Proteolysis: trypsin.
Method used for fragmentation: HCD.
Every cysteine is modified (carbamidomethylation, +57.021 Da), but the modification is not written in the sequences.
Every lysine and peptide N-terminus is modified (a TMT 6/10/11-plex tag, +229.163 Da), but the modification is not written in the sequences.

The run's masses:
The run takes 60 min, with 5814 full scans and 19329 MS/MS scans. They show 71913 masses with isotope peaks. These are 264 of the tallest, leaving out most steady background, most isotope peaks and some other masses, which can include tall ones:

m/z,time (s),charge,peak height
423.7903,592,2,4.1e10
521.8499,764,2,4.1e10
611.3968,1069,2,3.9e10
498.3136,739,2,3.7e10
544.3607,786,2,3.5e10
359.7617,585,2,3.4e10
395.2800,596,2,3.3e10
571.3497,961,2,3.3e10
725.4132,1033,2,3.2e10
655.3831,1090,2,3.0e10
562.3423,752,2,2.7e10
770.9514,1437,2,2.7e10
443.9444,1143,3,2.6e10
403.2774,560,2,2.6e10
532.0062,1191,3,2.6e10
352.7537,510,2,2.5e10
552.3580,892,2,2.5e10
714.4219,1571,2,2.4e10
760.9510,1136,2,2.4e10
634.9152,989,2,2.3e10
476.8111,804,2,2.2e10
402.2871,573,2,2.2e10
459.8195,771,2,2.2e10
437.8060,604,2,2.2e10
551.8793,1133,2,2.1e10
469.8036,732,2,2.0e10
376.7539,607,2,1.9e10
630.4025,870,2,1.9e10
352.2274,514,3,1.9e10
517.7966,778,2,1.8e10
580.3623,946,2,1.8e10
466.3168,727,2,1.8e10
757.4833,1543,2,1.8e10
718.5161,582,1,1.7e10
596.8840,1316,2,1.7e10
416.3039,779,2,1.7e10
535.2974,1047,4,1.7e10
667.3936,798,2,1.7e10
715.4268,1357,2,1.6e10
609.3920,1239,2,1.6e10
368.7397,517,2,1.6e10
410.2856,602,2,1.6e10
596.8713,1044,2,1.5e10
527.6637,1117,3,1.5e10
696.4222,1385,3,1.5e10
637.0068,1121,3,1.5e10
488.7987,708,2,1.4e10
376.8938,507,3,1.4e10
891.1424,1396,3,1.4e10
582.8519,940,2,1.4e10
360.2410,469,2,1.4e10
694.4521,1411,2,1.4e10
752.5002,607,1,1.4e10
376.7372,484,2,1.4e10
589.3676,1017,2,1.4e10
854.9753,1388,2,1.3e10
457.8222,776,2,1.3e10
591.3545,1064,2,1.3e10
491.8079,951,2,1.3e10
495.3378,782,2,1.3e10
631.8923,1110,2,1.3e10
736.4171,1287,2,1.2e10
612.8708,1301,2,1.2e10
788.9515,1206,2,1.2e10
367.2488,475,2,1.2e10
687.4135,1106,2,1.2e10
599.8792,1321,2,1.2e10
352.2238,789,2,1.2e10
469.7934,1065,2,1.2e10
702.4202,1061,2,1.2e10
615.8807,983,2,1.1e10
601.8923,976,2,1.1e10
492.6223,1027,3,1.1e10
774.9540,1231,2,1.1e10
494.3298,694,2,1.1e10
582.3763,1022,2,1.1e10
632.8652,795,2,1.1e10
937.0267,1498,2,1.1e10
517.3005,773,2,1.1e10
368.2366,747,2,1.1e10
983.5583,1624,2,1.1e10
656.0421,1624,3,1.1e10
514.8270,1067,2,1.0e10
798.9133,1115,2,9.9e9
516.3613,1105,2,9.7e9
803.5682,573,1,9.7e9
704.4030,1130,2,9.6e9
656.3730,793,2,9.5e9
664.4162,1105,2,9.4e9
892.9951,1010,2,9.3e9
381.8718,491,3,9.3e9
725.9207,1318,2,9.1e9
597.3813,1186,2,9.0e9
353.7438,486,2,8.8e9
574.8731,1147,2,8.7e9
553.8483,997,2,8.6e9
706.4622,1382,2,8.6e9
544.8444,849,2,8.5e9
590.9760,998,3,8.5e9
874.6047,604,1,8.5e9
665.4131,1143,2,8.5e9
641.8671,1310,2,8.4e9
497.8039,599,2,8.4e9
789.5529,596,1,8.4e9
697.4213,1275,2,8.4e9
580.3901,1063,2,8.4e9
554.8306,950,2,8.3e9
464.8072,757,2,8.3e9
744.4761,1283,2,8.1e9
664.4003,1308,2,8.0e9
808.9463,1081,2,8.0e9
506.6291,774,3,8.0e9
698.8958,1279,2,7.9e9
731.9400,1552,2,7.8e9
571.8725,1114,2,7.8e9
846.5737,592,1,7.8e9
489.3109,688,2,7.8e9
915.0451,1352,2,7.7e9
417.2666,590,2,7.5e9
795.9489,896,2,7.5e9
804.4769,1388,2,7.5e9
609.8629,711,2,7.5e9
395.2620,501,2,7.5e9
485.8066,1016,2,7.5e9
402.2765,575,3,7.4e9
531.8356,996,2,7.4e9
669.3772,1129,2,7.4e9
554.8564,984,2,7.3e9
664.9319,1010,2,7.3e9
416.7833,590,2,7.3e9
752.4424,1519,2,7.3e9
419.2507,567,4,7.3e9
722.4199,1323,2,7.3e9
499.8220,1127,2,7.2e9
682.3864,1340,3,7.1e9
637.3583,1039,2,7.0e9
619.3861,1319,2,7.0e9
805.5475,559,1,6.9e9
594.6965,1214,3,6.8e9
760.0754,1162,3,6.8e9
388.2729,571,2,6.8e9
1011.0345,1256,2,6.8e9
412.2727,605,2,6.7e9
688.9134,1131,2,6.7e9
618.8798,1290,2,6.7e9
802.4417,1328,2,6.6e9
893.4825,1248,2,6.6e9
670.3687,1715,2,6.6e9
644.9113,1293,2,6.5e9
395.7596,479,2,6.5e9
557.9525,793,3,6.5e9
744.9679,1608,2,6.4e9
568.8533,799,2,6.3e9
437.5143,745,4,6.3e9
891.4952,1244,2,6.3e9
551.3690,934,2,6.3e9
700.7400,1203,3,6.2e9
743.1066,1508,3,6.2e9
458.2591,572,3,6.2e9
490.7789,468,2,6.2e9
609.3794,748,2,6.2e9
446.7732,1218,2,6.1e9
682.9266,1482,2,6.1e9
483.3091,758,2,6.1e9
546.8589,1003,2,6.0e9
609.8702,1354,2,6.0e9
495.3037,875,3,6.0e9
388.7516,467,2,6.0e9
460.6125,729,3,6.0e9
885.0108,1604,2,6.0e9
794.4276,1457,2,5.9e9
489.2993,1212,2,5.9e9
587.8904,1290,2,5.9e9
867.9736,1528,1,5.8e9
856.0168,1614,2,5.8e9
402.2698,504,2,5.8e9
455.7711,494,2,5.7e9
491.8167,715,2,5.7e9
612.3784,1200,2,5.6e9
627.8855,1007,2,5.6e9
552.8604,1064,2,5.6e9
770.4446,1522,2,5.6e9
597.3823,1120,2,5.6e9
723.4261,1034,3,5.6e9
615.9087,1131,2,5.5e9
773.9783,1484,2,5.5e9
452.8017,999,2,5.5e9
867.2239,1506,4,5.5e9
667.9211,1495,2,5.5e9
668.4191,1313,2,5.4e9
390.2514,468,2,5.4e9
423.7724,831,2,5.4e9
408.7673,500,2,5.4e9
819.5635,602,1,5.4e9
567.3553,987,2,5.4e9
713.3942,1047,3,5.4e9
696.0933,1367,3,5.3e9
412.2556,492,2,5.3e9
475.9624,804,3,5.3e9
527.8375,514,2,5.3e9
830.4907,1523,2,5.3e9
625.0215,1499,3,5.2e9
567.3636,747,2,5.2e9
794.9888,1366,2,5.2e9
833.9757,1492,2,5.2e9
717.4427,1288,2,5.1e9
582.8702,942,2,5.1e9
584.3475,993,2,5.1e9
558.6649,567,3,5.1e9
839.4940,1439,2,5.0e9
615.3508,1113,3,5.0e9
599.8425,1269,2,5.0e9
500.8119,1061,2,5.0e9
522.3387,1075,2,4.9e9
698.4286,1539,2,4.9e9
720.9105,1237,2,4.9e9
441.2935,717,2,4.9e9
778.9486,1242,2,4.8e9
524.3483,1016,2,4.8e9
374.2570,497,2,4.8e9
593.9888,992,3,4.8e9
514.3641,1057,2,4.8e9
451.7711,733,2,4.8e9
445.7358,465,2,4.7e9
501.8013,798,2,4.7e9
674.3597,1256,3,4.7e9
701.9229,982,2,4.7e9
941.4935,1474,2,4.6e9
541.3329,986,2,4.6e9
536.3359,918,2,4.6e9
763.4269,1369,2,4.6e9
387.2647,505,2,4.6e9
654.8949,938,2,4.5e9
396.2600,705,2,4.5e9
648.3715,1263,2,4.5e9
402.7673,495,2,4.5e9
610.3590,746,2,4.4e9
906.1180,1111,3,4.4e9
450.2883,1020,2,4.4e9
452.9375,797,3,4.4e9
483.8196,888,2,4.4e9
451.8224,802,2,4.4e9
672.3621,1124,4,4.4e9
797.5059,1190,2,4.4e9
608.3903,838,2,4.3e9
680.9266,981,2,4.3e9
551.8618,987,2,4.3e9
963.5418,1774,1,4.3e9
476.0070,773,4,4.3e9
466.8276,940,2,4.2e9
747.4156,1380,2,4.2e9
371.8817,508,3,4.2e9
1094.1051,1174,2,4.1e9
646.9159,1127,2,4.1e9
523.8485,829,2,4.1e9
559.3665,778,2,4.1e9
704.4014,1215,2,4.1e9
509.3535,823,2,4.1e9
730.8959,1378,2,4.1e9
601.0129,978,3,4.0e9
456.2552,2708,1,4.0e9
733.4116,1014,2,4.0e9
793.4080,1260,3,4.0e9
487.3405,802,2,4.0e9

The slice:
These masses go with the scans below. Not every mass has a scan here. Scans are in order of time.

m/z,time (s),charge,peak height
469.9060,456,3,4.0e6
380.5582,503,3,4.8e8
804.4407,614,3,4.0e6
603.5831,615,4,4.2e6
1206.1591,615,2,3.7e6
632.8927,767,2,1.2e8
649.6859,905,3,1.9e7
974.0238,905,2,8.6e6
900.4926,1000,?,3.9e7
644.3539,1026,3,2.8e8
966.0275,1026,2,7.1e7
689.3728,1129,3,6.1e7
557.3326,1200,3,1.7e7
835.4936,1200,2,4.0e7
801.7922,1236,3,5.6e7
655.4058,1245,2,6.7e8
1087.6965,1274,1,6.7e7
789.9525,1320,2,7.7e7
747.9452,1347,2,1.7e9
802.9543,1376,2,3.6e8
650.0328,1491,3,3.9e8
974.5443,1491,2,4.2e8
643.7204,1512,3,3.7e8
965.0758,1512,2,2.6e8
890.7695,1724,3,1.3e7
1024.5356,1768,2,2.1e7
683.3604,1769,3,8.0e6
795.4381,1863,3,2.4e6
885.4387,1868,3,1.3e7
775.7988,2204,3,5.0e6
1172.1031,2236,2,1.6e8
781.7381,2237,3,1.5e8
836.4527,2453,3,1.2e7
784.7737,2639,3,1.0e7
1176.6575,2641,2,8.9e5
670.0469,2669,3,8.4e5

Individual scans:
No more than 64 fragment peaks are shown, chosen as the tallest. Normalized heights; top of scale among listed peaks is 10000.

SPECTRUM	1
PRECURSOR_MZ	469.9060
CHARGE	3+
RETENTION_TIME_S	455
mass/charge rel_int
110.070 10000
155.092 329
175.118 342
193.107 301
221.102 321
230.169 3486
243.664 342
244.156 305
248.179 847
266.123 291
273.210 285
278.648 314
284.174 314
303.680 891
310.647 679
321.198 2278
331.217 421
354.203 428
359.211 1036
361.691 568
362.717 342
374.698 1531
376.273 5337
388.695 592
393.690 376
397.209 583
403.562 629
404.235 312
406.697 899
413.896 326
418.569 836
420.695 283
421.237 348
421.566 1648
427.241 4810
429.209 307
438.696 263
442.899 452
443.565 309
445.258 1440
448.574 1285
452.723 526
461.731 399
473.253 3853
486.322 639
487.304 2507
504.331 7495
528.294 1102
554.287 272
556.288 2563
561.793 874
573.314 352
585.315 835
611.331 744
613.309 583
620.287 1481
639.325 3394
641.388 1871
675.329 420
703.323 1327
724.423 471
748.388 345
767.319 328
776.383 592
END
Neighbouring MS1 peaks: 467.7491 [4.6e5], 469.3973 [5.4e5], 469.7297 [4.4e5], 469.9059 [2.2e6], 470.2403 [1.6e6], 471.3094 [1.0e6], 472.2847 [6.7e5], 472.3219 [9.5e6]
Top hit: ENM[Oxidation]M[Oxidation]HQK
P(correct): 99%
Could also be: n/a
Identified fragments: 376.273 is y1 +K, 504.331 is y2 +Q, 641.388 is y3 +H, 321.198 is y3++, 359.211 is b1 +E, 473.253 is b2 +N, 620.287 is b3 +M[Oxidation], 767.319 is b4 +M[Oxidation], 486.322 is y2-H2O, 487.304 is y2-NH3, 244.156 is y2-NH3++, 724.423 is y4-CH4SO, 556.288 is b3-CH4SO, 703.323 is b4-CH4SO, 331.217 is a1, 445.258 is a2, 448.574 is precursor-CH4SO+++, 266.123 is int. HQ, 110.070 is immonium H, 230.169 is cleaved tag

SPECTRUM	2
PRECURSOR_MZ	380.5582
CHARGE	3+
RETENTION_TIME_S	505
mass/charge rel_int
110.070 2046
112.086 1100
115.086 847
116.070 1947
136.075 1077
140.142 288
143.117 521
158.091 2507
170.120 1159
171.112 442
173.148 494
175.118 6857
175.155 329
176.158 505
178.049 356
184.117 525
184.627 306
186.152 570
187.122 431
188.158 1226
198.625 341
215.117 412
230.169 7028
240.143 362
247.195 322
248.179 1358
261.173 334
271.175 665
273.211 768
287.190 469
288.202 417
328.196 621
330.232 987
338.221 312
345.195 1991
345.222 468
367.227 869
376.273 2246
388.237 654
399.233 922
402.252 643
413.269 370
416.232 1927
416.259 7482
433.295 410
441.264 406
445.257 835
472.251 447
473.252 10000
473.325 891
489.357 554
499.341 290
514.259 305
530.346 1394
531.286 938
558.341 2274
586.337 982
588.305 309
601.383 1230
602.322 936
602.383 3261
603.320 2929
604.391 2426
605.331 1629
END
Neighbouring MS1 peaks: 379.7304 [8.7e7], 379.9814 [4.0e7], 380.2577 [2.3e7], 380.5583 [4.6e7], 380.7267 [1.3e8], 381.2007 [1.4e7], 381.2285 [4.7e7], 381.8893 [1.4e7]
Top hit: unknown

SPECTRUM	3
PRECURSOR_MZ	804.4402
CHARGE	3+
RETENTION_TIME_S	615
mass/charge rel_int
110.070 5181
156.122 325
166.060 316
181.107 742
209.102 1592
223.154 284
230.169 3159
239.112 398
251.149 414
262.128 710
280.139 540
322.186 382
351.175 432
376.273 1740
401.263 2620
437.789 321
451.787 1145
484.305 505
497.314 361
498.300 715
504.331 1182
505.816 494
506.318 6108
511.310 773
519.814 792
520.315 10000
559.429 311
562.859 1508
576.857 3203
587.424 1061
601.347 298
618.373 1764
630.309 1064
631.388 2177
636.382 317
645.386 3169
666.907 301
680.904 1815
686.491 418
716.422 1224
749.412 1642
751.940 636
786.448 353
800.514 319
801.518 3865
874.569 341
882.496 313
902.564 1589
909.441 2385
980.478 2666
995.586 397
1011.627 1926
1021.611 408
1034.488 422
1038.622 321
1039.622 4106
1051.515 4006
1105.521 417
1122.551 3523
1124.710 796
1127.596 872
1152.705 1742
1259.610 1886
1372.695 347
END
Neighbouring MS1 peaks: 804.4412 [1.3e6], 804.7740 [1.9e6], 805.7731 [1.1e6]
Top hit: KVDTHIHAAACMNQK
P(correct): 99%
Could also be: n/a
Identified fragments: 376.273 is y1 +K, 504.331 is y2 +Q, 618.373 is y3 +N, 749.412 is y4 +M, 909.441 is y5 +C, 980.478 is y6 +A, 1051.515 is y7 +A, 1122.551 is y8 +A, 1259.610 is y9 +H, 630.309 is y9++, 1372.695 is y10 +I, 587.424 is b1 +K, 686.491 is b2 +V, 801.518 is b3 +D, 401.263 is b3++, 902.564 is b4 +T, 451.787 is b4++, 1039.622 is b5 +H, 520.315 is b5++, 1152.705 is b6 +I, 576.857 is b6++, 645.386 is b7++ +H, 680.904 is b8++ +A, 716.422 is b9++ +A, 751.940 is b10++ +A, 601.347 is y3-NH3, 1034.488 is y7-NH3, 1105.521 is y8-NH3, 1021.611 is b5-H2O, 511.310 is b5-H2O++, 636.382 is b7-H2O++, 559.429 is a1, 874.569 is a4, 1011.627 is a5, 1124.710 is a6, 181.107 is int. HA-CO, 209.102 is int. HA, 223.154 is int. HI-CO, 239.112 is int. TH, 251.149 is int. HI, 280.139 is int. HAA, 322.186 is int. IHA, 351.175 is int. HAAA, 110.070 is immonium H, 230.169 is cleaved tag

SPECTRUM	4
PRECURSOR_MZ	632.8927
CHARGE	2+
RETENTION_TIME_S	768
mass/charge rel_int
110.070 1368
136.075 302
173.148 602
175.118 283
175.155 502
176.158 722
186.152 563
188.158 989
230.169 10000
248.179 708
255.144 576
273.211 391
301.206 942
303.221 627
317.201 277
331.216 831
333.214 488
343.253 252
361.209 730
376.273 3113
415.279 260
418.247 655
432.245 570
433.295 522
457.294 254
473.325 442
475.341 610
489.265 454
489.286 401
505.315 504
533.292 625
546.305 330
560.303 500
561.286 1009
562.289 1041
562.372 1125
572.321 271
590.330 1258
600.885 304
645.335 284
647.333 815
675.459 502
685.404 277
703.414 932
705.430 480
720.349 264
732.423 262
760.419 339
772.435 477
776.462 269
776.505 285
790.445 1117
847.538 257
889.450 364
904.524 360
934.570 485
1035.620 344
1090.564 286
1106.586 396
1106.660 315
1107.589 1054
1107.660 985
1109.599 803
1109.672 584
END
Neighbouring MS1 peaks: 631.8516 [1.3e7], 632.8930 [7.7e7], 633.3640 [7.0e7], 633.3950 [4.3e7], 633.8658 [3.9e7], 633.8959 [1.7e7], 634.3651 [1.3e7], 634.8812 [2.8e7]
Top hit: TSATLSVK
P(correct): 99%
Could also be: n/a
Identified fragments: 376.273 is y1 +K, 475.341 is y2 +V, 562.372 is y3 +S, 675.459 is y4 +L, 776.505 is y5 +T, 847.538 is y6 +A, 934.570 is y7 +S, 331.216 is b1 +T, 418.247 is b2 +S, 489.286 is b3 +A, 590.330 is b4 +T, 703.414 is b5 +L, 790.445 is b6 +S, 572.321 is b4-H2O, 685.404 is b5-H2O, 772.435 is b6-H2O, 303.221 is a1, 230.169 is cleaved tag

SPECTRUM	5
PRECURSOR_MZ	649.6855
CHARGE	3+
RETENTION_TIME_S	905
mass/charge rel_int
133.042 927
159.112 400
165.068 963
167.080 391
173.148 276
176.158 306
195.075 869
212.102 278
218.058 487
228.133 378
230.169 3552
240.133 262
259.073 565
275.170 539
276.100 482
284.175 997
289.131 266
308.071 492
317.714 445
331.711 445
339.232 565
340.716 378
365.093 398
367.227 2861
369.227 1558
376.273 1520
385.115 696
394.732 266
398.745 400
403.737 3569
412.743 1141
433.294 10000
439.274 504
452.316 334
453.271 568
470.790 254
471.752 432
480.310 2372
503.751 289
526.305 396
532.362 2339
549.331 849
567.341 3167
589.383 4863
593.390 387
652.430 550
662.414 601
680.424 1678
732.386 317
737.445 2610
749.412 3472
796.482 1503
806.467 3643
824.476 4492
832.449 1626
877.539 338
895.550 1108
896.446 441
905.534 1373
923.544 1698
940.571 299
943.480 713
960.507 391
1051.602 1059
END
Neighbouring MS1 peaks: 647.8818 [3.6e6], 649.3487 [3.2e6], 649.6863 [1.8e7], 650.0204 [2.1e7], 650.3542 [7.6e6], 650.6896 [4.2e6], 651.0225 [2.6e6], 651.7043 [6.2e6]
Top hit: HLSLGSVQM[Oxidation]CGVGK
P(correct): 99%
Could also be: n/a
Identified fragments: 376.273 is y1 +K, 433.294 is y2 +G, 532.362 is y3 +V, 589.383 is y4 +G, 749.412 is y5 +C, 896.446 is y6 +M[Oxidation], 367.227 is b1 +H, 480.310 is b2 +L, 567.341 is b3 +S, 284.175 is b3++, 680.424 is b4 +L, 340.716 is b4++, 737.445 is b5 +G, 369.227 is b5++, 824.476 is b6 +S, 412.743 is b6++, 923.544 is b7 +V, 1051.602 is b8 +Q, 526.305 is b8++, 732.386 is y5-NH3, 832.449 is y6-CH4SO, 960.507 is y7-CH4SO, 549.331 is b3-H2O, 275.170 is b3-H2O++, 662.414 is b4-H2O, 331.711 is b4-H2O++, 806.467 is b6-H2O, 403.737 is b6-H2O++, 905.534 is b7-H2O, 453.271 is b7-H2O++, 339.232 is a1, 452.316 is a2, 652.430 is a4, 796.482 is a6, 895.550 is a7, 218.058 is int. CG, 228.133 is int. VQ, 276.100 is int. QM[Oxidation], 308.071 is int. M[Oxidation]C, 365.093 is int. M[Oxidation]CG, 133.042 is immonium C(cam), 230.169 is cleaved tag

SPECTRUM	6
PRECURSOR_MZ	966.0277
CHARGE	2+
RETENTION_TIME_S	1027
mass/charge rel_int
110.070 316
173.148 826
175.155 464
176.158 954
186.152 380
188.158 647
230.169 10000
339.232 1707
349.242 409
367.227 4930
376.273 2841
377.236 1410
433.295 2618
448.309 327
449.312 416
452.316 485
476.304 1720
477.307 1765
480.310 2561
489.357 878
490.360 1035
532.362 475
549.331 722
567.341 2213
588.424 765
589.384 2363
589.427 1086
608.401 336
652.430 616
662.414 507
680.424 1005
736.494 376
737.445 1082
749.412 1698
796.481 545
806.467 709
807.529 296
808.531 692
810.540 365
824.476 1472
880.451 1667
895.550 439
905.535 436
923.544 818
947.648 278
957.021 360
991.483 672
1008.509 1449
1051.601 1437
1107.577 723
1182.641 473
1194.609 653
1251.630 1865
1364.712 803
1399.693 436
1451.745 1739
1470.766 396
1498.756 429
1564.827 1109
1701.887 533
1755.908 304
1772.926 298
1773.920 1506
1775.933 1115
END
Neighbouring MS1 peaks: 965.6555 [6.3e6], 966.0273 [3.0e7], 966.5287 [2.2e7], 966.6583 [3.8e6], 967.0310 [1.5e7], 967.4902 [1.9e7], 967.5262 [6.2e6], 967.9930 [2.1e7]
Relative to scan 5, this peptide measures about 15.99 Da lighter. The peaks in common include scan 5's b6, b7, b8, y1, y2, y3, y4 and y5. Moved by the same mass: scan 5's y6 to 880.451.
Top hit: HLSLGSVQMCGVGK
P(correct): 99%
Could also be: n/a
Identified fragments: 376.273 is y1 +K, 433.295 is y2 +G, 532.362 is y3 +V, 589.384 is y4 +G, 749.412 is y5 +C, 880.451 is y6 +M, 1008.509 is y7 +Q, 1107.577 is y8 +V, 1194.609 is y9 +S, 1251.630 is y10 +G, 1364.712 is y11 +L, 1451.745 is y12 +S, 1564.827 is y13 +L, 367.227 is b1 +H, 480.310 is b2 +L, 567.341 is b3 +S, 680.424 is b4 +L, 737.445 is b5 +G, 824.476 is b6 +S, 923.544 is b7 +V, 1051.601 is b8 +Q, 1182.641 is b9 +M, 1399.693 is b11 +CG, 1498.756 is b12 +V, 991.483 is y7-NH3, 549.331 is b3-H2O, 662.414 is b4-H2O, 806.467 is b6-H2O, 905.535 is b7-H2O, 339.232 is a1, 452.316 is a2, 652.430 is a4, 796.481 is a6, 895.550 is a7, 1470.766 is a12, 957.021 is precursor-H2O++, 110.070 is immonium H, 230.169 is cleaved tag

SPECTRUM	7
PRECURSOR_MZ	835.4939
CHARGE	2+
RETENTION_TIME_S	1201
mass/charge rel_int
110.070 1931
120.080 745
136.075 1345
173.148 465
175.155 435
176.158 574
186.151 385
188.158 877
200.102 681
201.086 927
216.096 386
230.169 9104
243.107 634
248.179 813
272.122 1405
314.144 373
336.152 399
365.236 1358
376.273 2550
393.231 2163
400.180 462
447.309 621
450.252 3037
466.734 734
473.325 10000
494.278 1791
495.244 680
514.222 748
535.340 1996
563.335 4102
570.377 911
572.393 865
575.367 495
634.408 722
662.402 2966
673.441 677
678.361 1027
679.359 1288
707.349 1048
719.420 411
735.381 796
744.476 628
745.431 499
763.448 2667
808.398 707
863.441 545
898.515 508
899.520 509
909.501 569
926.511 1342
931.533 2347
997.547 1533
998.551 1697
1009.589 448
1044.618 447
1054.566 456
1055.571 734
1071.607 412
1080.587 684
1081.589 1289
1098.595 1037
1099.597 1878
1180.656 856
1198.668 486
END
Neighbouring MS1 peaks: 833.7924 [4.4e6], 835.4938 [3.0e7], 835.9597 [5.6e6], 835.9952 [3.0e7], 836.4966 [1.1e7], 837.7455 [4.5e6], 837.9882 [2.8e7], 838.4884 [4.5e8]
Top hit: YGLVTYATVPK
P(correct): 99%
Could also be: n/a
Identified fragments: 376.273 is y1 +K, 473.325 is y2 +P, 572.393 is y3 +V, 673.441 is y4 +T, 744.476 is y5 +A, 393.231 is b1 +Y, 450.252 is b2 +G, 563.335 is b3 +L, 662.402 is b4 +V, 763.448 is b5 +T, 926.511 is b6 +Y, 997.547 is b7 +A, 1098.595 is b8 +T, 1080.587 is b8-H2O, 365.236 is a1, 535.340 is a3, 634.408 is a4, 898.515 is a6, 336.152 is int. TYA, 136.075 is immonium Y, 230.169 is cleaved tag, 899.520 is a6 isotope, 998.551 is b7 isotope

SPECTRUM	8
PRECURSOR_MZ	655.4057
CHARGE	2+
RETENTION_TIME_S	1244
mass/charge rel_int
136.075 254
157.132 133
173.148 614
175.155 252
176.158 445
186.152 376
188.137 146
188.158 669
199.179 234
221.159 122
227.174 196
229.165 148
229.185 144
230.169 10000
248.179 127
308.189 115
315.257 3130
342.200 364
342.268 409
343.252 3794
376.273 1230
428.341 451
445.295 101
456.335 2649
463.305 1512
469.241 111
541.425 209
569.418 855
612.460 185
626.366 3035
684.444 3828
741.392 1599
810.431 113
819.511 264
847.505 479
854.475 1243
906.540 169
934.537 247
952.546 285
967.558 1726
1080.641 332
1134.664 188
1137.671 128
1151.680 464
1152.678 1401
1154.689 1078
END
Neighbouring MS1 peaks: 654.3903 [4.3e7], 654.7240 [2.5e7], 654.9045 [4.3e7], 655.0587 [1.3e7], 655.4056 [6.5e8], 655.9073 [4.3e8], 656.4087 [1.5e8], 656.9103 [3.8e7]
Top hit: ILLDYSK
P(correct): 70%
Could also be: ILDLYSK [5%]
Identified fragments (first sequence): 376.273 is y1 +K, 463.305 is y2 +S, 626.366 is y3 +Y, 741.392 is y4 +D, 854.475 is y5 +L, 967.558 is y6 +L, 343.252 is b1 +I, 456.335 is b2 +L, 569.418 is b3 +L, 684.444 is b4 +D, 847.505 is b5 +Y, 934.537 is b6 +S, 445.295 is y2-H2O, 315.257 is a1, 428.341 is a2, 541.425 is a3, 819.511 is a5, 906.540 is a6, 199.179 is int. LL-CO, 227.174 is int. LL, 342.200 is int. LLD, 136.075 is immonium Y, 230.169 is cleaved tag

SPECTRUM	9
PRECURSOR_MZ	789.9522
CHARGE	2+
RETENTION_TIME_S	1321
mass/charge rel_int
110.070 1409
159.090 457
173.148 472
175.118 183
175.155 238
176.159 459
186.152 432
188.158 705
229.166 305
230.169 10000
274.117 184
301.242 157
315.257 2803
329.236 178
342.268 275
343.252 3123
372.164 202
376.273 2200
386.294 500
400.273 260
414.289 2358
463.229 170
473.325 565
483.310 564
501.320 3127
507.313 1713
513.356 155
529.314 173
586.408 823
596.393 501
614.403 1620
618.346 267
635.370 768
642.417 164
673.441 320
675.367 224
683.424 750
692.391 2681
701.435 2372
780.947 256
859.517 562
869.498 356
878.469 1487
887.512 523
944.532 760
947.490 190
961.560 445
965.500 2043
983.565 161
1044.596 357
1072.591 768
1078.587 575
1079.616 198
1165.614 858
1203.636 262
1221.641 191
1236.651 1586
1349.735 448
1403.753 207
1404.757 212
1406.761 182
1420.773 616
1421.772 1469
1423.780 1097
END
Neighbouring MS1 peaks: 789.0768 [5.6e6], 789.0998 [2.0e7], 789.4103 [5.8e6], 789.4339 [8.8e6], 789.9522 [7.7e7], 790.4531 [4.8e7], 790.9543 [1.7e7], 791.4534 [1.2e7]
Top hit: IASLSWGQMK
P(correct): 99%
Could also be: n/a
Identified fragments: 376.273 is y1 +K, 507.313 is y2 +M, 635.370 is y3 +Q, 692.391 is y4 +G, 878.469 is y5 +W, 965.500 is y6 +S, 1078.587 is y7 +L, 1165.614 is y8 +S, 1236.651 is y9 +A, 343.252 is b1 +I, 414.289 is b2 +A, 501.320 is b3 +S, 614.403 is b4 +L, 701.435 is b5 +S, 887.512 is b6 +W, 944.532 is b7 +G, 1072.591 is b8 +Q, 1203.636 is b9 +M, 618.346 is y3-NH3, 675.367 is y4-NH3, 947.490 is y6-H2O, 483.310 is b3-H2O, 596.393 is b4-H2O, 683.424 is b5-H2O, 869.498 is b6-H2O, 315.257 is a1, 386.294 is a2, 473.325 is a3, 586.408 is a4, 673.441 is a5, 859.517 is a6, 1044.596 is a8, 780.947 is precursor-H2O++, 274.117 is int. SW, 372.164 is int. WGQ, 159.090 is immonium W, 230.169 is cleaved tag

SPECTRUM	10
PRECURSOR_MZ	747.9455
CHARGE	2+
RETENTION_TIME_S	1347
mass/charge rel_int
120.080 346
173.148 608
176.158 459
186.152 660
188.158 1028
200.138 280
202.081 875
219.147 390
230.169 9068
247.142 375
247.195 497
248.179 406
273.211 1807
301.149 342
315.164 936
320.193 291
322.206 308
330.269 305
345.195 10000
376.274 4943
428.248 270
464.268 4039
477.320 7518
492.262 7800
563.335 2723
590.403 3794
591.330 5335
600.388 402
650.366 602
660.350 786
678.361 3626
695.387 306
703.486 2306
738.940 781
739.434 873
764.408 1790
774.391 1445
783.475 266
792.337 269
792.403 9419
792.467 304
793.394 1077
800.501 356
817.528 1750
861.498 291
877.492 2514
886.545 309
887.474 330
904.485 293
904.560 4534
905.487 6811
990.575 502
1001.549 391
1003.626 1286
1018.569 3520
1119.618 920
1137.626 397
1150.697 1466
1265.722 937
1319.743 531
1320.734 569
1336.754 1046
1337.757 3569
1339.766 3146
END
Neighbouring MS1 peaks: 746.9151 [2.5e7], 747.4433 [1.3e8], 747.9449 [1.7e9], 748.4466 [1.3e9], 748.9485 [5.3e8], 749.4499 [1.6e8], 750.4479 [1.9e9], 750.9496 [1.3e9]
Top hit: DFVSNLITK
P(correct): 50%
Could also be: DFVSNLLTK [50%]
Identified fragments (first sequence): 376.274 is y1 +K, 477.320 is y2 +T, 590.403 is y3 +I, 703.486 is y4 +L, 817.528 is y5 +N, 904.560 is y6 +S, 1003.626 is y7 +V, 1150.697 is y8 +F, 345.195 is b1 +D, 492.262 is b2 +F, 591.330 is b3 +V, 678.361 is b4 +S, 792.403 is b5 +N, 905.487 is b6 +L, 1018.569 is b7 +I, 1119.618 is b8 +T, 800.501 is y5-NH3, 886.545 is y6-H2O, 660.350 is b4-H2O, 774.391 is b5-H2O, 887.474 is b6-H2O, 1001.549 is b7-NH3, 464.268 is a2, 563.335 is a3, 650.366 is a4, 764.408 is a5, 877.492 is a6, 990.575 is a7, 738.940 is precursor-H2O++, 739.434 is precursor-NH3++, 202.081 is int. SN, 219.147 is int. FV-CO, 247.142 is int. FV, 301.149 is int. VSN, 315.164 is int. SNL, 428.248 is int. SNLI, 120.080 is immonium F, 230.169 is cleaved tag

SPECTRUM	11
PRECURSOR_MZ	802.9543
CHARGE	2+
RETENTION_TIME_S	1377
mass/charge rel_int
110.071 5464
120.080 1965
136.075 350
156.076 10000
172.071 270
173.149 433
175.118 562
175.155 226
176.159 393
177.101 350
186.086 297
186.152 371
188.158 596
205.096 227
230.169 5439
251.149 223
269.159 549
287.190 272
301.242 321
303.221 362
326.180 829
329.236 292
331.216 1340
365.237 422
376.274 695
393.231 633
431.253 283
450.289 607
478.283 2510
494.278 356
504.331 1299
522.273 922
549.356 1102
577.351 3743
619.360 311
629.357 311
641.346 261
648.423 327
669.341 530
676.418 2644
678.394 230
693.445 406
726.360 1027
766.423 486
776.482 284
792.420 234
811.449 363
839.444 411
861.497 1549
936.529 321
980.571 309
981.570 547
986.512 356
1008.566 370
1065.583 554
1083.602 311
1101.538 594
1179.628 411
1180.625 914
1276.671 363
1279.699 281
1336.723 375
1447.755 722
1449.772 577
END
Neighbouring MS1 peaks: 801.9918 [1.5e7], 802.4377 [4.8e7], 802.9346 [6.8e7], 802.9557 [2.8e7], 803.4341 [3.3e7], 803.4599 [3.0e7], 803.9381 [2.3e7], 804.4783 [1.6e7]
Top hit: VNWYLNGQLIR
P(correct): 90%
Could also be: n/a
Identified fragments: 175.118 is y1 +R, 1276.671 is y10, 329.236 is b1 +V, 629.357 is b3 +NW, 792.420 is b4 +Y, 301.242 is a1, 136.075 is immonium Y, 230.169 is cleaved tag

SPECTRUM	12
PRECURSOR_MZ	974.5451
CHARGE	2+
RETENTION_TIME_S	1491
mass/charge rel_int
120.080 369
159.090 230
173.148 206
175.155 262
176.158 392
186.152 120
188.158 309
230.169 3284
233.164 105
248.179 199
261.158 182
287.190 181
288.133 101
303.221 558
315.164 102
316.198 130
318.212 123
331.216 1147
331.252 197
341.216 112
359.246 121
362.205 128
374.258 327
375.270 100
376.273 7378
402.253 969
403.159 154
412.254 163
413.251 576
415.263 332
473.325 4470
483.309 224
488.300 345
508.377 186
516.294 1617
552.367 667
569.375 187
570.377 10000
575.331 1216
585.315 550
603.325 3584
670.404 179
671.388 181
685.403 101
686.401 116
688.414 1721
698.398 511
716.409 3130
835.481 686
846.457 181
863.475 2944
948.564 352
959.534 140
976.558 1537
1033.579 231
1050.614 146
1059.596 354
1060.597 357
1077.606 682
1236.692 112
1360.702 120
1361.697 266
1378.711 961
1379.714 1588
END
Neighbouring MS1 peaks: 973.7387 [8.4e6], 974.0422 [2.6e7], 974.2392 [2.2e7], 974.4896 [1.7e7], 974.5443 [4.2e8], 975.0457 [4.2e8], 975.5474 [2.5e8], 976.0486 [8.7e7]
Top hit: TANSIFLTWDPPK
P(correct): 99%
Could also be: n/a
Identified fragments: 376.273 is y1 +K, 473.325 is y2 +P, 570.377 is y3 +P, 685.403 is y4 +D, 331.216 is b1 +T, 402.253 is b2 +A, 516.294 is b3 +N, 603.325 is b4 +S, 716.409 is b5 +I, 863.475 is b6 +F, 976.558 is b7 +L, 1077.606 is b8 +T, 1378.711 is b10 +WD, 359.246 is y1-NH3, 552.367 is y3-H2O, 585.315 is b4-H2O, 698.398 is b5-H2O, 846.457 is b6-NH3, 959.534 is b7-NH3, 1059.596 is b8-H2O, 1360.702 is b10-H2O, 303.221 is a1, 374.258 is a2, 488.300 is a3, 575.331 is a4, 688.414 is a5, 835.481 is a6, 948.564 is a7, 233.164 is int. IF-CO, 261.158 is int. IF, 288.133 is int. TW, 315.164 is int. NSI, 362.205 is int. FLT, 403.159 is int. TWD, 120.080 is immonium F, 159.090 is immonium W, 230.169 is cleaved tag, 1060.597 is b8-H2O isotope, 1379.714 is b10 isotope

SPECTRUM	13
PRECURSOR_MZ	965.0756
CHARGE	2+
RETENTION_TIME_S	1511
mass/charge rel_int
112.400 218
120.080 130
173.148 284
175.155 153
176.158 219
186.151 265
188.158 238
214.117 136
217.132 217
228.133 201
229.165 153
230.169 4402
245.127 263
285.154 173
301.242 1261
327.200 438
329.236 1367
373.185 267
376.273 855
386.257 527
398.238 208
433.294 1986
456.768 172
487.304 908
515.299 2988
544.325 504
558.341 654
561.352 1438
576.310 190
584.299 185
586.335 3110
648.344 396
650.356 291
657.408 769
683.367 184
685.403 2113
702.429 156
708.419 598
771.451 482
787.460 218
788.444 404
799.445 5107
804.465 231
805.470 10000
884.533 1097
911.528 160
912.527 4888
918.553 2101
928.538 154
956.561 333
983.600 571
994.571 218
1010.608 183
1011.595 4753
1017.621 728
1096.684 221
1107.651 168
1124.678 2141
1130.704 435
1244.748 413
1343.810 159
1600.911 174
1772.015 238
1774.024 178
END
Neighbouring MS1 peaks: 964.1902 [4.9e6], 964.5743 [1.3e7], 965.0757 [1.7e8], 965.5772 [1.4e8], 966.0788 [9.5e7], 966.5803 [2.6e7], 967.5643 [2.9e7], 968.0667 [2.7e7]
Top hit: VGEAVNLVIPFQGK
P(correct): 99%
Could also be: n/a
Identified fragments: 376.273 is y1 +K, 433.294 is y2 +G, 561.352 is y3 +Q, 708.419 is y4 +F, 805.470 is y5 +P, 918.553 is y6 +I, 1017.621 is y7 +V, 1130.704 is y8 +L, 1244.748 is y9 +N, 1343.810 is y10 +V, 1600.911 is y13 +GEA, 329.236 is b1 +V, 386.257 is b2 +G, 515.299 is b3 +E, 586.335 is b4 +A, 685.403 is b5 +V, 799.445 is b6 +N, 912.527 is b7 +L, 1011.595 is b8 +V, 1124.678 is b9 +I, 544.325 is y3-NH3, 788.444 is y5-NH3, 994.571 is b8-NH3, 1107.651 is b9-NH3, 301.242 is a1, 487.304 is a3, 558.341 is a4, 657.408 is a5, 771.451 is a6, 884.533 is a7, 983.600 is a8, 1096.684 is a9, 956.561 is precursor-NH3++, 214.117 is int. VN, 217.132 is int. PF-CO, 228.133 is int. NL, 245.127 is int. PF, 285.154 is int. AVN, 327.200 is int. VNL, 373.185 is int. PFQ, 398.238 is int. AVNL, 120.080 is immonium F, 230.169 is cleaved tag

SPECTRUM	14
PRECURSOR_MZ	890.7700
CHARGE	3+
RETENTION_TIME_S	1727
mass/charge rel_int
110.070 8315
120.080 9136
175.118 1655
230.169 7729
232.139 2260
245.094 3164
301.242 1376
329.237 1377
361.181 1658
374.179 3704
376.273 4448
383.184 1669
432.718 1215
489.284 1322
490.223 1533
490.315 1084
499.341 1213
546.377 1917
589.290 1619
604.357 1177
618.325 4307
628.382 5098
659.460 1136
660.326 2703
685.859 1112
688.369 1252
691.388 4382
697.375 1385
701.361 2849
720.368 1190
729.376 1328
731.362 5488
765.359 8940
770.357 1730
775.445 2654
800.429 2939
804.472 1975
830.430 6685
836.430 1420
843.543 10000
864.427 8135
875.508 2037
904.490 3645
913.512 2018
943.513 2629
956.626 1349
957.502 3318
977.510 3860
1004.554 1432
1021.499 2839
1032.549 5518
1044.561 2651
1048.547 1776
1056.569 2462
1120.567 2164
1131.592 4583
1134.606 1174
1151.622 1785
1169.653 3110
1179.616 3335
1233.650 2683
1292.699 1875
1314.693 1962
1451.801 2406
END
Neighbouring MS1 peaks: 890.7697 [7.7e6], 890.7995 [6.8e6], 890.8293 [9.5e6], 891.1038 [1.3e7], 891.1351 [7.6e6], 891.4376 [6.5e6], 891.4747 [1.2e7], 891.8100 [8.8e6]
Top hit: TASEM[Oxidation]VLADDNFSTIVAAVEEGR
P(correct): 99%
Could also be: n/a
Identified fragments: 175.118 is y1 +R, 232.139 is y2 +G, 361.181 is y3 +E, 490.223 is y4 +E, 589.290 is y5 +V, 660.326 is y6 +A, 731.362 is y7 +A, 830.430 is y8 +V, 943.513 is y9 +I, 1044.561 is y10 +T, 1131.592 is y11 +S, 489.284 is b3 +TAS, 618.325 is b4 +E, 765.359 is b5 +M[Oxidation], 864.427 is b6 +V, 977.510 is b7 +L, 1048.547 is b8 +A, 701.361 is b5-CH4SO, 800.429 is b6-CH4SO, 913.512 is b7-CH4SO, 836.430 is a6, 120.080 is immonium F, 230.169 is cleaved tag

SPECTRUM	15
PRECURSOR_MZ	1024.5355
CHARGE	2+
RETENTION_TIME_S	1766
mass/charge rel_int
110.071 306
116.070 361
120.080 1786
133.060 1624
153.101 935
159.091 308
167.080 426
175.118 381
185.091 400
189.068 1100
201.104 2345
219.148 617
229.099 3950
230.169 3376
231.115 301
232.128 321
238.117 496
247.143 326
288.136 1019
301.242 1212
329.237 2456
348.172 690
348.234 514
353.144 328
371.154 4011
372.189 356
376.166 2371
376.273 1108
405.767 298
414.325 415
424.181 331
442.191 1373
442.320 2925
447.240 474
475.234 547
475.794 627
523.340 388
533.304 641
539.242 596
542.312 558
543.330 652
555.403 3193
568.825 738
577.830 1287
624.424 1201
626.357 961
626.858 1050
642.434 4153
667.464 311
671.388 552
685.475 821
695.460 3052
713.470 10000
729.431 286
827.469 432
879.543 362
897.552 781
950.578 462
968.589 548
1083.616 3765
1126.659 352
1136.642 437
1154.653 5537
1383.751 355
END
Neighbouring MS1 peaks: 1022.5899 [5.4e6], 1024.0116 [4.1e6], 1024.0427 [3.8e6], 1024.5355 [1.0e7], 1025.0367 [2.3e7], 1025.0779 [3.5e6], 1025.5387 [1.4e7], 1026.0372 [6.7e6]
Top hit: VIISAPSADAPMFVMGVN
P(correct): 99%
Could also be: n/a
Identified fragments: 133.060 is y1 +N, 232.128 is y2 +V, 329.237 is b1 +V, 442.320 is b2 +I, 555.403 is b3 +I, 642.434 is b4 +S, 713.470 is b5 +A, 897.552 is b7 +PS, 968.589 is b8 +A, 1083.616 is b9 +D, 1154.653 is b10 +A, 624.424 is b4-H2O, 695.460 is b5-H2O, 879.543 is b7-H2O, 950.578 is b8-H2O, 1136.642 is b10-H2O, 301.242 is a1, 414.325 is a2, 685.475 is a5, 1126.659 is a10, 167.080 is int. PS-H2O, 185.091 is int. PS, 189.068 is int. MG, 201.104 is int. PM-CO, 219.148 is int. FV-CO, 229.099 is int. PM, 231.115 is int. VM, 247.143 is int. FV, 288.136 is int. VMG, 371.154 is int. PSAD, 376.166 is int. PMF, 442.191 is int. PSADA, 475.234 is int. PMFV, 539.242 is int. PSADAP, 120.080 is immonium F, 230.169 is cleaved tag

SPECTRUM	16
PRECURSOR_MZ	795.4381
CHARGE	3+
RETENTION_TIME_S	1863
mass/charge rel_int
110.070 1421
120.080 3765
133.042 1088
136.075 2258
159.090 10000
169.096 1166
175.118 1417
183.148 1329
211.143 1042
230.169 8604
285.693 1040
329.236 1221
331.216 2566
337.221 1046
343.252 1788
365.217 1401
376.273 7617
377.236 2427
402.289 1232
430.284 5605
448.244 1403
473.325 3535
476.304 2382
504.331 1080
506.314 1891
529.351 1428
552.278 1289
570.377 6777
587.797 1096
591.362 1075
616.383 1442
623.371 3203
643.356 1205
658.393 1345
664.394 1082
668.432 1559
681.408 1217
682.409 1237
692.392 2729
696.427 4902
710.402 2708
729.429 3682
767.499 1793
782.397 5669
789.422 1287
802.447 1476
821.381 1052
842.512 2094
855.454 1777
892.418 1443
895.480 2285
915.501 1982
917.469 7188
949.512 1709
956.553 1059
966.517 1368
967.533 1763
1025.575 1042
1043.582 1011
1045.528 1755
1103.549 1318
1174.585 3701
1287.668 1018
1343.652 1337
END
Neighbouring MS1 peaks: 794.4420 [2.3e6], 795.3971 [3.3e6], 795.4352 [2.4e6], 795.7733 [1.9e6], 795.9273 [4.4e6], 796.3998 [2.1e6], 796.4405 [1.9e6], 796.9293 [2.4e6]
Top hit: VTSVGEDWAILVWEPPK
P(correct): 95%
Could also be: n/a
Identified fragments: 376.273 is y1 +K, 473.325 is y2 +P, 570.377 is y3 +P, 285.693 is y3++, 329.236 is b1 +V, 430.284 is b2 +T, 616.383 is b4 +SV, 802.447 is b6 +GE, 917.469 is b7 +D, 1103.549 is b8 +W, 1174.585 is b9 +A, 1287.668 is b10 +I, 681.408 is y4-H2O, 967.533 is y6-NH3, 402.289 is a2, 159.090 is immonium W, 230.169 is cleaved tag

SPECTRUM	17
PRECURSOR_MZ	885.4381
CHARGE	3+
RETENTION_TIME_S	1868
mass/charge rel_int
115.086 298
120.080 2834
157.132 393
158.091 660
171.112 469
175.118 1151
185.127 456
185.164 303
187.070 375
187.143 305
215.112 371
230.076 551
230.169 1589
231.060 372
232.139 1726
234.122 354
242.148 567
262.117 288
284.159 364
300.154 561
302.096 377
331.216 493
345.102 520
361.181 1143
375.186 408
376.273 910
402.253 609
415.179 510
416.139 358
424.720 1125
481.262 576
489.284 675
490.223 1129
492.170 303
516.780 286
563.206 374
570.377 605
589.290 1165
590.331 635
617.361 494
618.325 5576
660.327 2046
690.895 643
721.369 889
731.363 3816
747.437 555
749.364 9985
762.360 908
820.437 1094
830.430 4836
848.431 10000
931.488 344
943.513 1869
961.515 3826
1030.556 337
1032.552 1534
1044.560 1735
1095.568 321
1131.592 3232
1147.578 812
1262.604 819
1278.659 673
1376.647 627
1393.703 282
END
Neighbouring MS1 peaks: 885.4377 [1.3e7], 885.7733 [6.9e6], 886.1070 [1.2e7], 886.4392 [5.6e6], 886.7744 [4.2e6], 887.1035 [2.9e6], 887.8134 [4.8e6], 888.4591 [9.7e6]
Against scan 14, this peptide measures about 16.00 Da lighter. The peaks in common include scan 14's y4, y5, y6, y7, y8, y9, y10 and y11. Moved by the same mass: that scan's b5 to 749.364, b6 to 848.431, b7 to 961.515, b8 to 1032.552.
Top hit: TASEMVLADDNFSTIVAAVEEGR
P(correct): 99%
Could also be: n/a
Identified fragments: 175.118 is y1 +R, 232.139 is y2 +G, 361.181 is y3 +E, 490.223 is y4 +E, 589.290 is y5 +V, 660.327 is y6 +A, 731.363 is y7 +A, 830.430 is y8 +V, 943.513 is y9 +I, 1044.560 is y10 +T, 1131.592 is y11 +S, 1278.659 is y12 +F, 331.216 is b1 +T, 402.253 is b2 +A, 489.284 is b3 +S, 618.325 is b4 +E, 749.364 is b5 +M, 848.431 is b6 +V, 961.515 is b7 +L, 1032.552 is b8 +A, 1147.578 is b9 +D, 1262.604 is b10 +D, 1376.647 is b11 +N, 158.091 is y1-NH3, 215.112 is y2-NH3, 590.331 is a4, 721.369 is a5, 820.437 is a6, 157.132 is int. LA-CO, 171.112 is int. VA, 185.127 is int. LA, 187.070 is int. AD, 230.076 is int. DN, 231.060 is int. DD, 234.122 is int. NF-CO, 242.148 is int. VAA, 262.117 is int. NF, 300.154 is int. LAD, 302.096 is int. ADD, 345.102 is int. DDN, 415.179 is int. LADD, 416.139 is int. ADDN, 492.170 is int. DDNF, 120.080 is immonium F, 230.169 is cleaved tag

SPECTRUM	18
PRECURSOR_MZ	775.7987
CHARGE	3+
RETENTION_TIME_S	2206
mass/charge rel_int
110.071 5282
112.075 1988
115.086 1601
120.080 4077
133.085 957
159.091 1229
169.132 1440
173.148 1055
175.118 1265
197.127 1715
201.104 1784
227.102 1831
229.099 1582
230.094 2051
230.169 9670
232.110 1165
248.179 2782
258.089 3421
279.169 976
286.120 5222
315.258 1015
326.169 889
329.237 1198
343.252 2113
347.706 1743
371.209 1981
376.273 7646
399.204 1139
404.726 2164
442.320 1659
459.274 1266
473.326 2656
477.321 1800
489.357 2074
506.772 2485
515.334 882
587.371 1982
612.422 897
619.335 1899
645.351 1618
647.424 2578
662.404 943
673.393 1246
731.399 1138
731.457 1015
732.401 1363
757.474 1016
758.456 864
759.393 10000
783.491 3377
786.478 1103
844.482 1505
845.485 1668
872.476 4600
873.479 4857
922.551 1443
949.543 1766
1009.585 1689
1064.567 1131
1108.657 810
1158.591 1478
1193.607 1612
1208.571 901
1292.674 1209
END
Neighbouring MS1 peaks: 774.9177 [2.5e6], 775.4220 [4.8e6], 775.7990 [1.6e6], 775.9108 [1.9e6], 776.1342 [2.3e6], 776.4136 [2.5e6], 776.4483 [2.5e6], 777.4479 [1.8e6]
Top hit: IPFPVPEVPVVFQGLTK
P(correct): 99%
Could also be: n/a
Identified fragments: 376.273 is y1 +K, 477.321 is y2 +T, 647.424 is y4 +GL, 922.551 is y6 +FQ, 343.252 is b1 +I, 587.371 is b3 +PF, 783.491 is b5 +PV, 1009.585 is b7 +PE, 1108.657 is b8 +V, 757.474 is y5-H2O, 758.456 is y5-NH3, 315.258 is a1, 326.169 is int. VPE, 120.080 is immonium F, 230.169 is cleaved tag

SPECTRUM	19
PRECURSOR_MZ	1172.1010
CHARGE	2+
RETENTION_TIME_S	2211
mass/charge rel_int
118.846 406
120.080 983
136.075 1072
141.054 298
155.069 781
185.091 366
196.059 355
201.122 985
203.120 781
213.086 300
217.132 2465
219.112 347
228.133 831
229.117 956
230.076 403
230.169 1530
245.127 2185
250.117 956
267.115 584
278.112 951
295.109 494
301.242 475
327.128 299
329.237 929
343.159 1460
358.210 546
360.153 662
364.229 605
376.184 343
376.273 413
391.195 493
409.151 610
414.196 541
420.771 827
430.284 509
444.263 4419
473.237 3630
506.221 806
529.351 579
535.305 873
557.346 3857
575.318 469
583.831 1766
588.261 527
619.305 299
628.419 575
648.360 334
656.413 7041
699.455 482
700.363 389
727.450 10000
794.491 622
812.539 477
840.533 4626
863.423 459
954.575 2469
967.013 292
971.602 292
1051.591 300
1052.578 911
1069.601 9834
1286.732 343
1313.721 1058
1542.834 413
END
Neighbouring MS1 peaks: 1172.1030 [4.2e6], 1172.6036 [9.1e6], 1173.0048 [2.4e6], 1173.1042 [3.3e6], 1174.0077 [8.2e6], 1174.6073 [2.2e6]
Top hit: VDIVAINDPFIDLNYMVY
P(correct): 99%
Could also be: n/a
Identified fragments: 329.237 is b1 +V, 444.263 is b2 +D, 557.346 is b3 +I, 656.413 is b4 +V, 727.450 is b5 +A, 840.533 is b6 +I, 954.575 is b7 +N, 1069.601 is b8 +D, 1313.721 is b10 +PF, 1051.591 is b8-H2O, 1052.578 is b8-NH3, 301.242 is a1, 529.351 is a3, 628.419 is a4, 699.455 is a5, 812.539 is a6, 185.091 is int. DP-CO, 201.122 is int. DI-CO, 213.086 is int. DP, 217.132 is int. PF-CO, 228.133 is int. IN, 229.117 is int. DI, 230.076 is int. ND, 245.127 is int. PF, 250.117 is int. NY-CO, 267.115 is int. YM-CO, 278.112 is int. NY, 295.109 is int. YM, 327.128 is int. NDP, 343.159 is int. IND, 358.210 is int. PFI, 360.153 is int. DPF, 376.184 is int. FID, 391.195 is int. LNY, 409.151 is int. NYM, 414.196 is int. AIND, 473.237 is int. DPFI, 506.221 is int. DLNY, 700.363 is int. PFIDLN, 120.080 is immonium F, 136.075 is immonium Y, 230.169 is cleaved tag

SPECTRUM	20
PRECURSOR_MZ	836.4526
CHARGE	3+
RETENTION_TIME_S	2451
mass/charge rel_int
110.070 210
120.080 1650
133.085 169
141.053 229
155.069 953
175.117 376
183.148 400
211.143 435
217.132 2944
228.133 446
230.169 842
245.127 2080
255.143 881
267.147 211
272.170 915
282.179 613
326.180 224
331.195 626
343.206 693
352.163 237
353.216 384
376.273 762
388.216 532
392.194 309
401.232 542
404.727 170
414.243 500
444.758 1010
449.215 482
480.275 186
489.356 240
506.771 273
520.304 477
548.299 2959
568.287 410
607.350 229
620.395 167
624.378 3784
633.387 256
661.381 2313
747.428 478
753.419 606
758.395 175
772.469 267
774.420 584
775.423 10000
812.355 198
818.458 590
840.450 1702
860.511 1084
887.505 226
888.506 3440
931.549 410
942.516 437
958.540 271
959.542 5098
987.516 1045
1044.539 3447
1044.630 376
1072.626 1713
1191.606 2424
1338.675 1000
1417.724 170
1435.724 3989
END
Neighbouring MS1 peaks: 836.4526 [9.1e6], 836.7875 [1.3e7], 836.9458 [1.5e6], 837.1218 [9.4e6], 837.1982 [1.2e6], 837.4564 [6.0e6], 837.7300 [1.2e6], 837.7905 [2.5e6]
Top hit: NGFLNLALPFFGFSEPLAAPR
P(correct): 99%
Could also be: n/a
Identified fragments: 175.117 is y1 +R, 272.170 is y2 +P, 343.206 is y3 +A, 414.243 is y4 +A, 624.378 is y6 +PL, 753.419 is y7 +E, 840.450 is y8 +S, 987.516 is y9 +F, 1044.539 is y10 +G, 1191.606 is y11 +F, 1338.675 is y12 +F, 1435.724 is y13 +P, 401.232 is b2 +NG, 548.299 is b3 +F, 661.381 is b4 +L, 775.423 is b5 +N, 888.506 is b6 +L, 959.542 is b7 +A, 1072.626 is b8 +L, 255.143 is y2-NH3, 326.180 is y3-NH3, 607.350 is y6-NH3, 1417.724 is y13-H2O, 758.395 is b5-NH3, 942.516 is b7-NH3, 520.304 is a3, 633.387 is a4, 747.428 is a5, 860.511 is a6, 931.549 is a7, 1044.630 is a8, 183.148 is int. LP-CO, 211.143 is int. LP, 217.132 is int. PF-CO, 228.133 is int. LN, 245.127 is int. PF, 282.179 is int. ALP, 352.163 is int. FFG, 353.216 is int. PLAA, 392.194 is int. PFF, 449.215 is int. PFFG, 120.080 is immonium F, 230.169 is cleaved tag

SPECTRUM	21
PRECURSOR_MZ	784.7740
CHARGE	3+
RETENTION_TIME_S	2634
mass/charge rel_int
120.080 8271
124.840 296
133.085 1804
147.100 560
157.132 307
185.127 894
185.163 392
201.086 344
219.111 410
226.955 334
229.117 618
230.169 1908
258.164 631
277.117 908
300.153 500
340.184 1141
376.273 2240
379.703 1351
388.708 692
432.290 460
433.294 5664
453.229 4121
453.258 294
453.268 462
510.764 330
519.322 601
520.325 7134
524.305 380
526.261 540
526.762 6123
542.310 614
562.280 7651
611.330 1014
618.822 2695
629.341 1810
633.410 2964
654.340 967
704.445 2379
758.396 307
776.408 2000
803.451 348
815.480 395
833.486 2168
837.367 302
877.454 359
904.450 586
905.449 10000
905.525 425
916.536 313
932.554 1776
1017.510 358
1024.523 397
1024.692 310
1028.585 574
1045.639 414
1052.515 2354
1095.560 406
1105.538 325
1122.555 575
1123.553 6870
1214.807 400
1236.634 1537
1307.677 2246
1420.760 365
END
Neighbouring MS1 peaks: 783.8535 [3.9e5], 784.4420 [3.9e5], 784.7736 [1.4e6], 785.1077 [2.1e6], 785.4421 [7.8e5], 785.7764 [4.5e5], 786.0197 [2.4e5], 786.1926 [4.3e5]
Top hit: GPGTSFEFALAIVEALSGK
P(correct): 99%
Could also be: n/a
Identified fragments: 376.273 is y1 +K, 433.294 is y2 +G, 520.325 is y3 +S, 633.410 is y4 +L, 704.445 is y5 +A, 833.486 is y6 +E, 932.554 is y7 +V, 1045.639 is y8 +I, 542.310 is b4, 629.341 is b5 +S, 776.408 is b6 +F, 905.449 is b7 +E, 1052.515 is b8 +F, 1123.553 is b9 +A, 1236.634 is b10 +L, 1307.677 is b11 +A, 1420.760 is b12 +I, 815.480 is y6-H2O, 524.305 is b4-H2O, 611.330 is b5-H2O, 758.396 is b6-H2O, 1105.538 is b9-H2O, 877.454 is a7, 1024.523 is a8, 1095.560 is a9, 157.132 is int. AL-CO, 185.127 is int. AL, 201.086 is int. EA, 219.111 is int. FA, 229.117 is int. VE, 277.117 is int. FE, 300.153 is int. VEA, 120.080 is immonium F, 230.169 is cleaved tag

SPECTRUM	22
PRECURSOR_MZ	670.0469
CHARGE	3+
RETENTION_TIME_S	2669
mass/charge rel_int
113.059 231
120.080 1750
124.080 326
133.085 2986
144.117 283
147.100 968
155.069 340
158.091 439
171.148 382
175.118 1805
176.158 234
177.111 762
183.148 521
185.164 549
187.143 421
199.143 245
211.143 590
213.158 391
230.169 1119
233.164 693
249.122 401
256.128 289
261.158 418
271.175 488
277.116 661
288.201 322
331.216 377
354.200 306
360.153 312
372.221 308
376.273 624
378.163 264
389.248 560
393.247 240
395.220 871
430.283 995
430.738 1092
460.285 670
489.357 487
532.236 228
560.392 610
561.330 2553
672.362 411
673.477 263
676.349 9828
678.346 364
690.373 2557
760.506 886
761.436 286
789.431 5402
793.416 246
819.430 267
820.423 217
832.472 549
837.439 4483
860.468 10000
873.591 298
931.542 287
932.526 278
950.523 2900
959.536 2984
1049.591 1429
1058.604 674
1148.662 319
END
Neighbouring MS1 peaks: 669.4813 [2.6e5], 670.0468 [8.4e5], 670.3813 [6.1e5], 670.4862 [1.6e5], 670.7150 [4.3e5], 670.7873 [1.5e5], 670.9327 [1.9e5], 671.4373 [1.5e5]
Top hit: TVMDLAVVLFETATLR
P(correct): 99%
Could also be: n/a
Identified fragments: 175.118 is y1 +R, 288.201 is y2 +L, 389.248 is y3 +T, 460.285 is y4 +A, 690.373 is y6 +ET, 837.439 is y7 +F, 950.523 is y8 +L, 1049.591 is y9 +V, 1148.662 is y10 +V, 331.216 is b1 +T, 430.283 is b2 +V, 676.349 is b4 +MD, 789.431 is b5 +L, 860.468 is b6 +A, 959.536 is b7 +V, 1058.604 is b8 +V, 158.091 is y1-NH3, 271.175 is y2-NH3, 372.221 is y3-NH3, 672.362 is y6-H2O, 819.430 is y7-H2O, 761.436 is a5, 832.472 is a6, 931.542 is a7, 171.148 is int. VV-CO, 185.164 is int. VL-CO, 199.143 is int. VV, 213.158 is int. VL, 233.164 is int. LF-CO, 249.122 is int. FE-CO, 261.158 is int. LF, 277.116 is int. FE, 360.153 is int. MDL, 378.163 is int. FET, 120.080 is immonium F, 230.169 is cleaved tag

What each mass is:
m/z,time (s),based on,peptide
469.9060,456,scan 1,ENM[Oxidation]M[Oxidation]HQK
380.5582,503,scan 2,unlabelled
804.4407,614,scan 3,KVDTHIHAAACMNQK
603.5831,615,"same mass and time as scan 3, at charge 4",KVDTHIHAAACMNQK
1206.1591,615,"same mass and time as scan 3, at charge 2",KVDTHIHAAACMNQK
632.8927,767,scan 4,TSATLSVK
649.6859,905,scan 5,HLSLGSVQM[Oxidation]CGVGK
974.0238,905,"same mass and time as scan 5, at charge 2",HLSLGSVQM[Oxidation]CGVGK
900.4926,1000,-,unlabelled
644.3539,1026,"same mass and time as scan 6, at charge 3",HLSLGSVQMCGVGK
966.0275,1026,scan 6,HLSLGSVQMCGVGK
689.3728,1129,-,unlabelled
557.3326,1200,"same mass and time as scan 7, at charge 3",YGLVTYATVPK
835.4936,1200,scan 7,YGLVTYATVPK
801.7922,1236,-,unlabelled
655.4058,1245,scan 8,ILLDYSK (uncertain)
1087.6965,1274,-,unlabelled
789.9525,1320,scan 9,IASLSWGQMK
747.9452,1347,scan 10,DFVSNLITK (I or L uncertain)
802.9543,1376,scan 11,VNWYLNGQLIR
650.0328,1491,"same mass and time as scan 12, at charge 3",TANSIFLTWDPPK
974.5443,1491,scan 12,TANSIFLTWDPPK
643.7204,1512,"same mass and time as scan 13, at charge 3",VGEAVNLVIPFQGK
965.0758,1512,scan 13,VGEAVNLVIPFQGK
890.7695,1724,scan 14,TASEM[Oxidation]VLADDNFSTIVAAVEEGR
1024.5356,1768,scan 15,VIISAPSADAPMFVMGVN
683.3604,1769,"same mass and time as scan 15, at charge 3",VIISAPSADAPMFVMGVN
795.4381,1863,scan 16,VTSVGEDWAILVWEPPK
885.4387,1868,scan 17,TASEMVLADDNFSTIVAAVEEGR
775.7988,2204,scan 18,IPFPVPEVPVVFQGLTK
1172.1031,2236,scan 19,VDIVAINDPFIDLNYMVY
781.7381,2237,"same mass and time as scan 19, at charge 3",VDIVAINDPFIDLNYMVY
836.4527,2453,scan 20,NGFLNLALPFFGFSEPLAAPR
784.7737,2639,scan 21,GPGTSFEFALAIVEALSGK
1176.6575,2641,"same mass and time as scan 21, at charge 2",GPGTSFEFALAIVEALSGK
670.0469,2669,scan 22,TVMDLAVVLFETATLR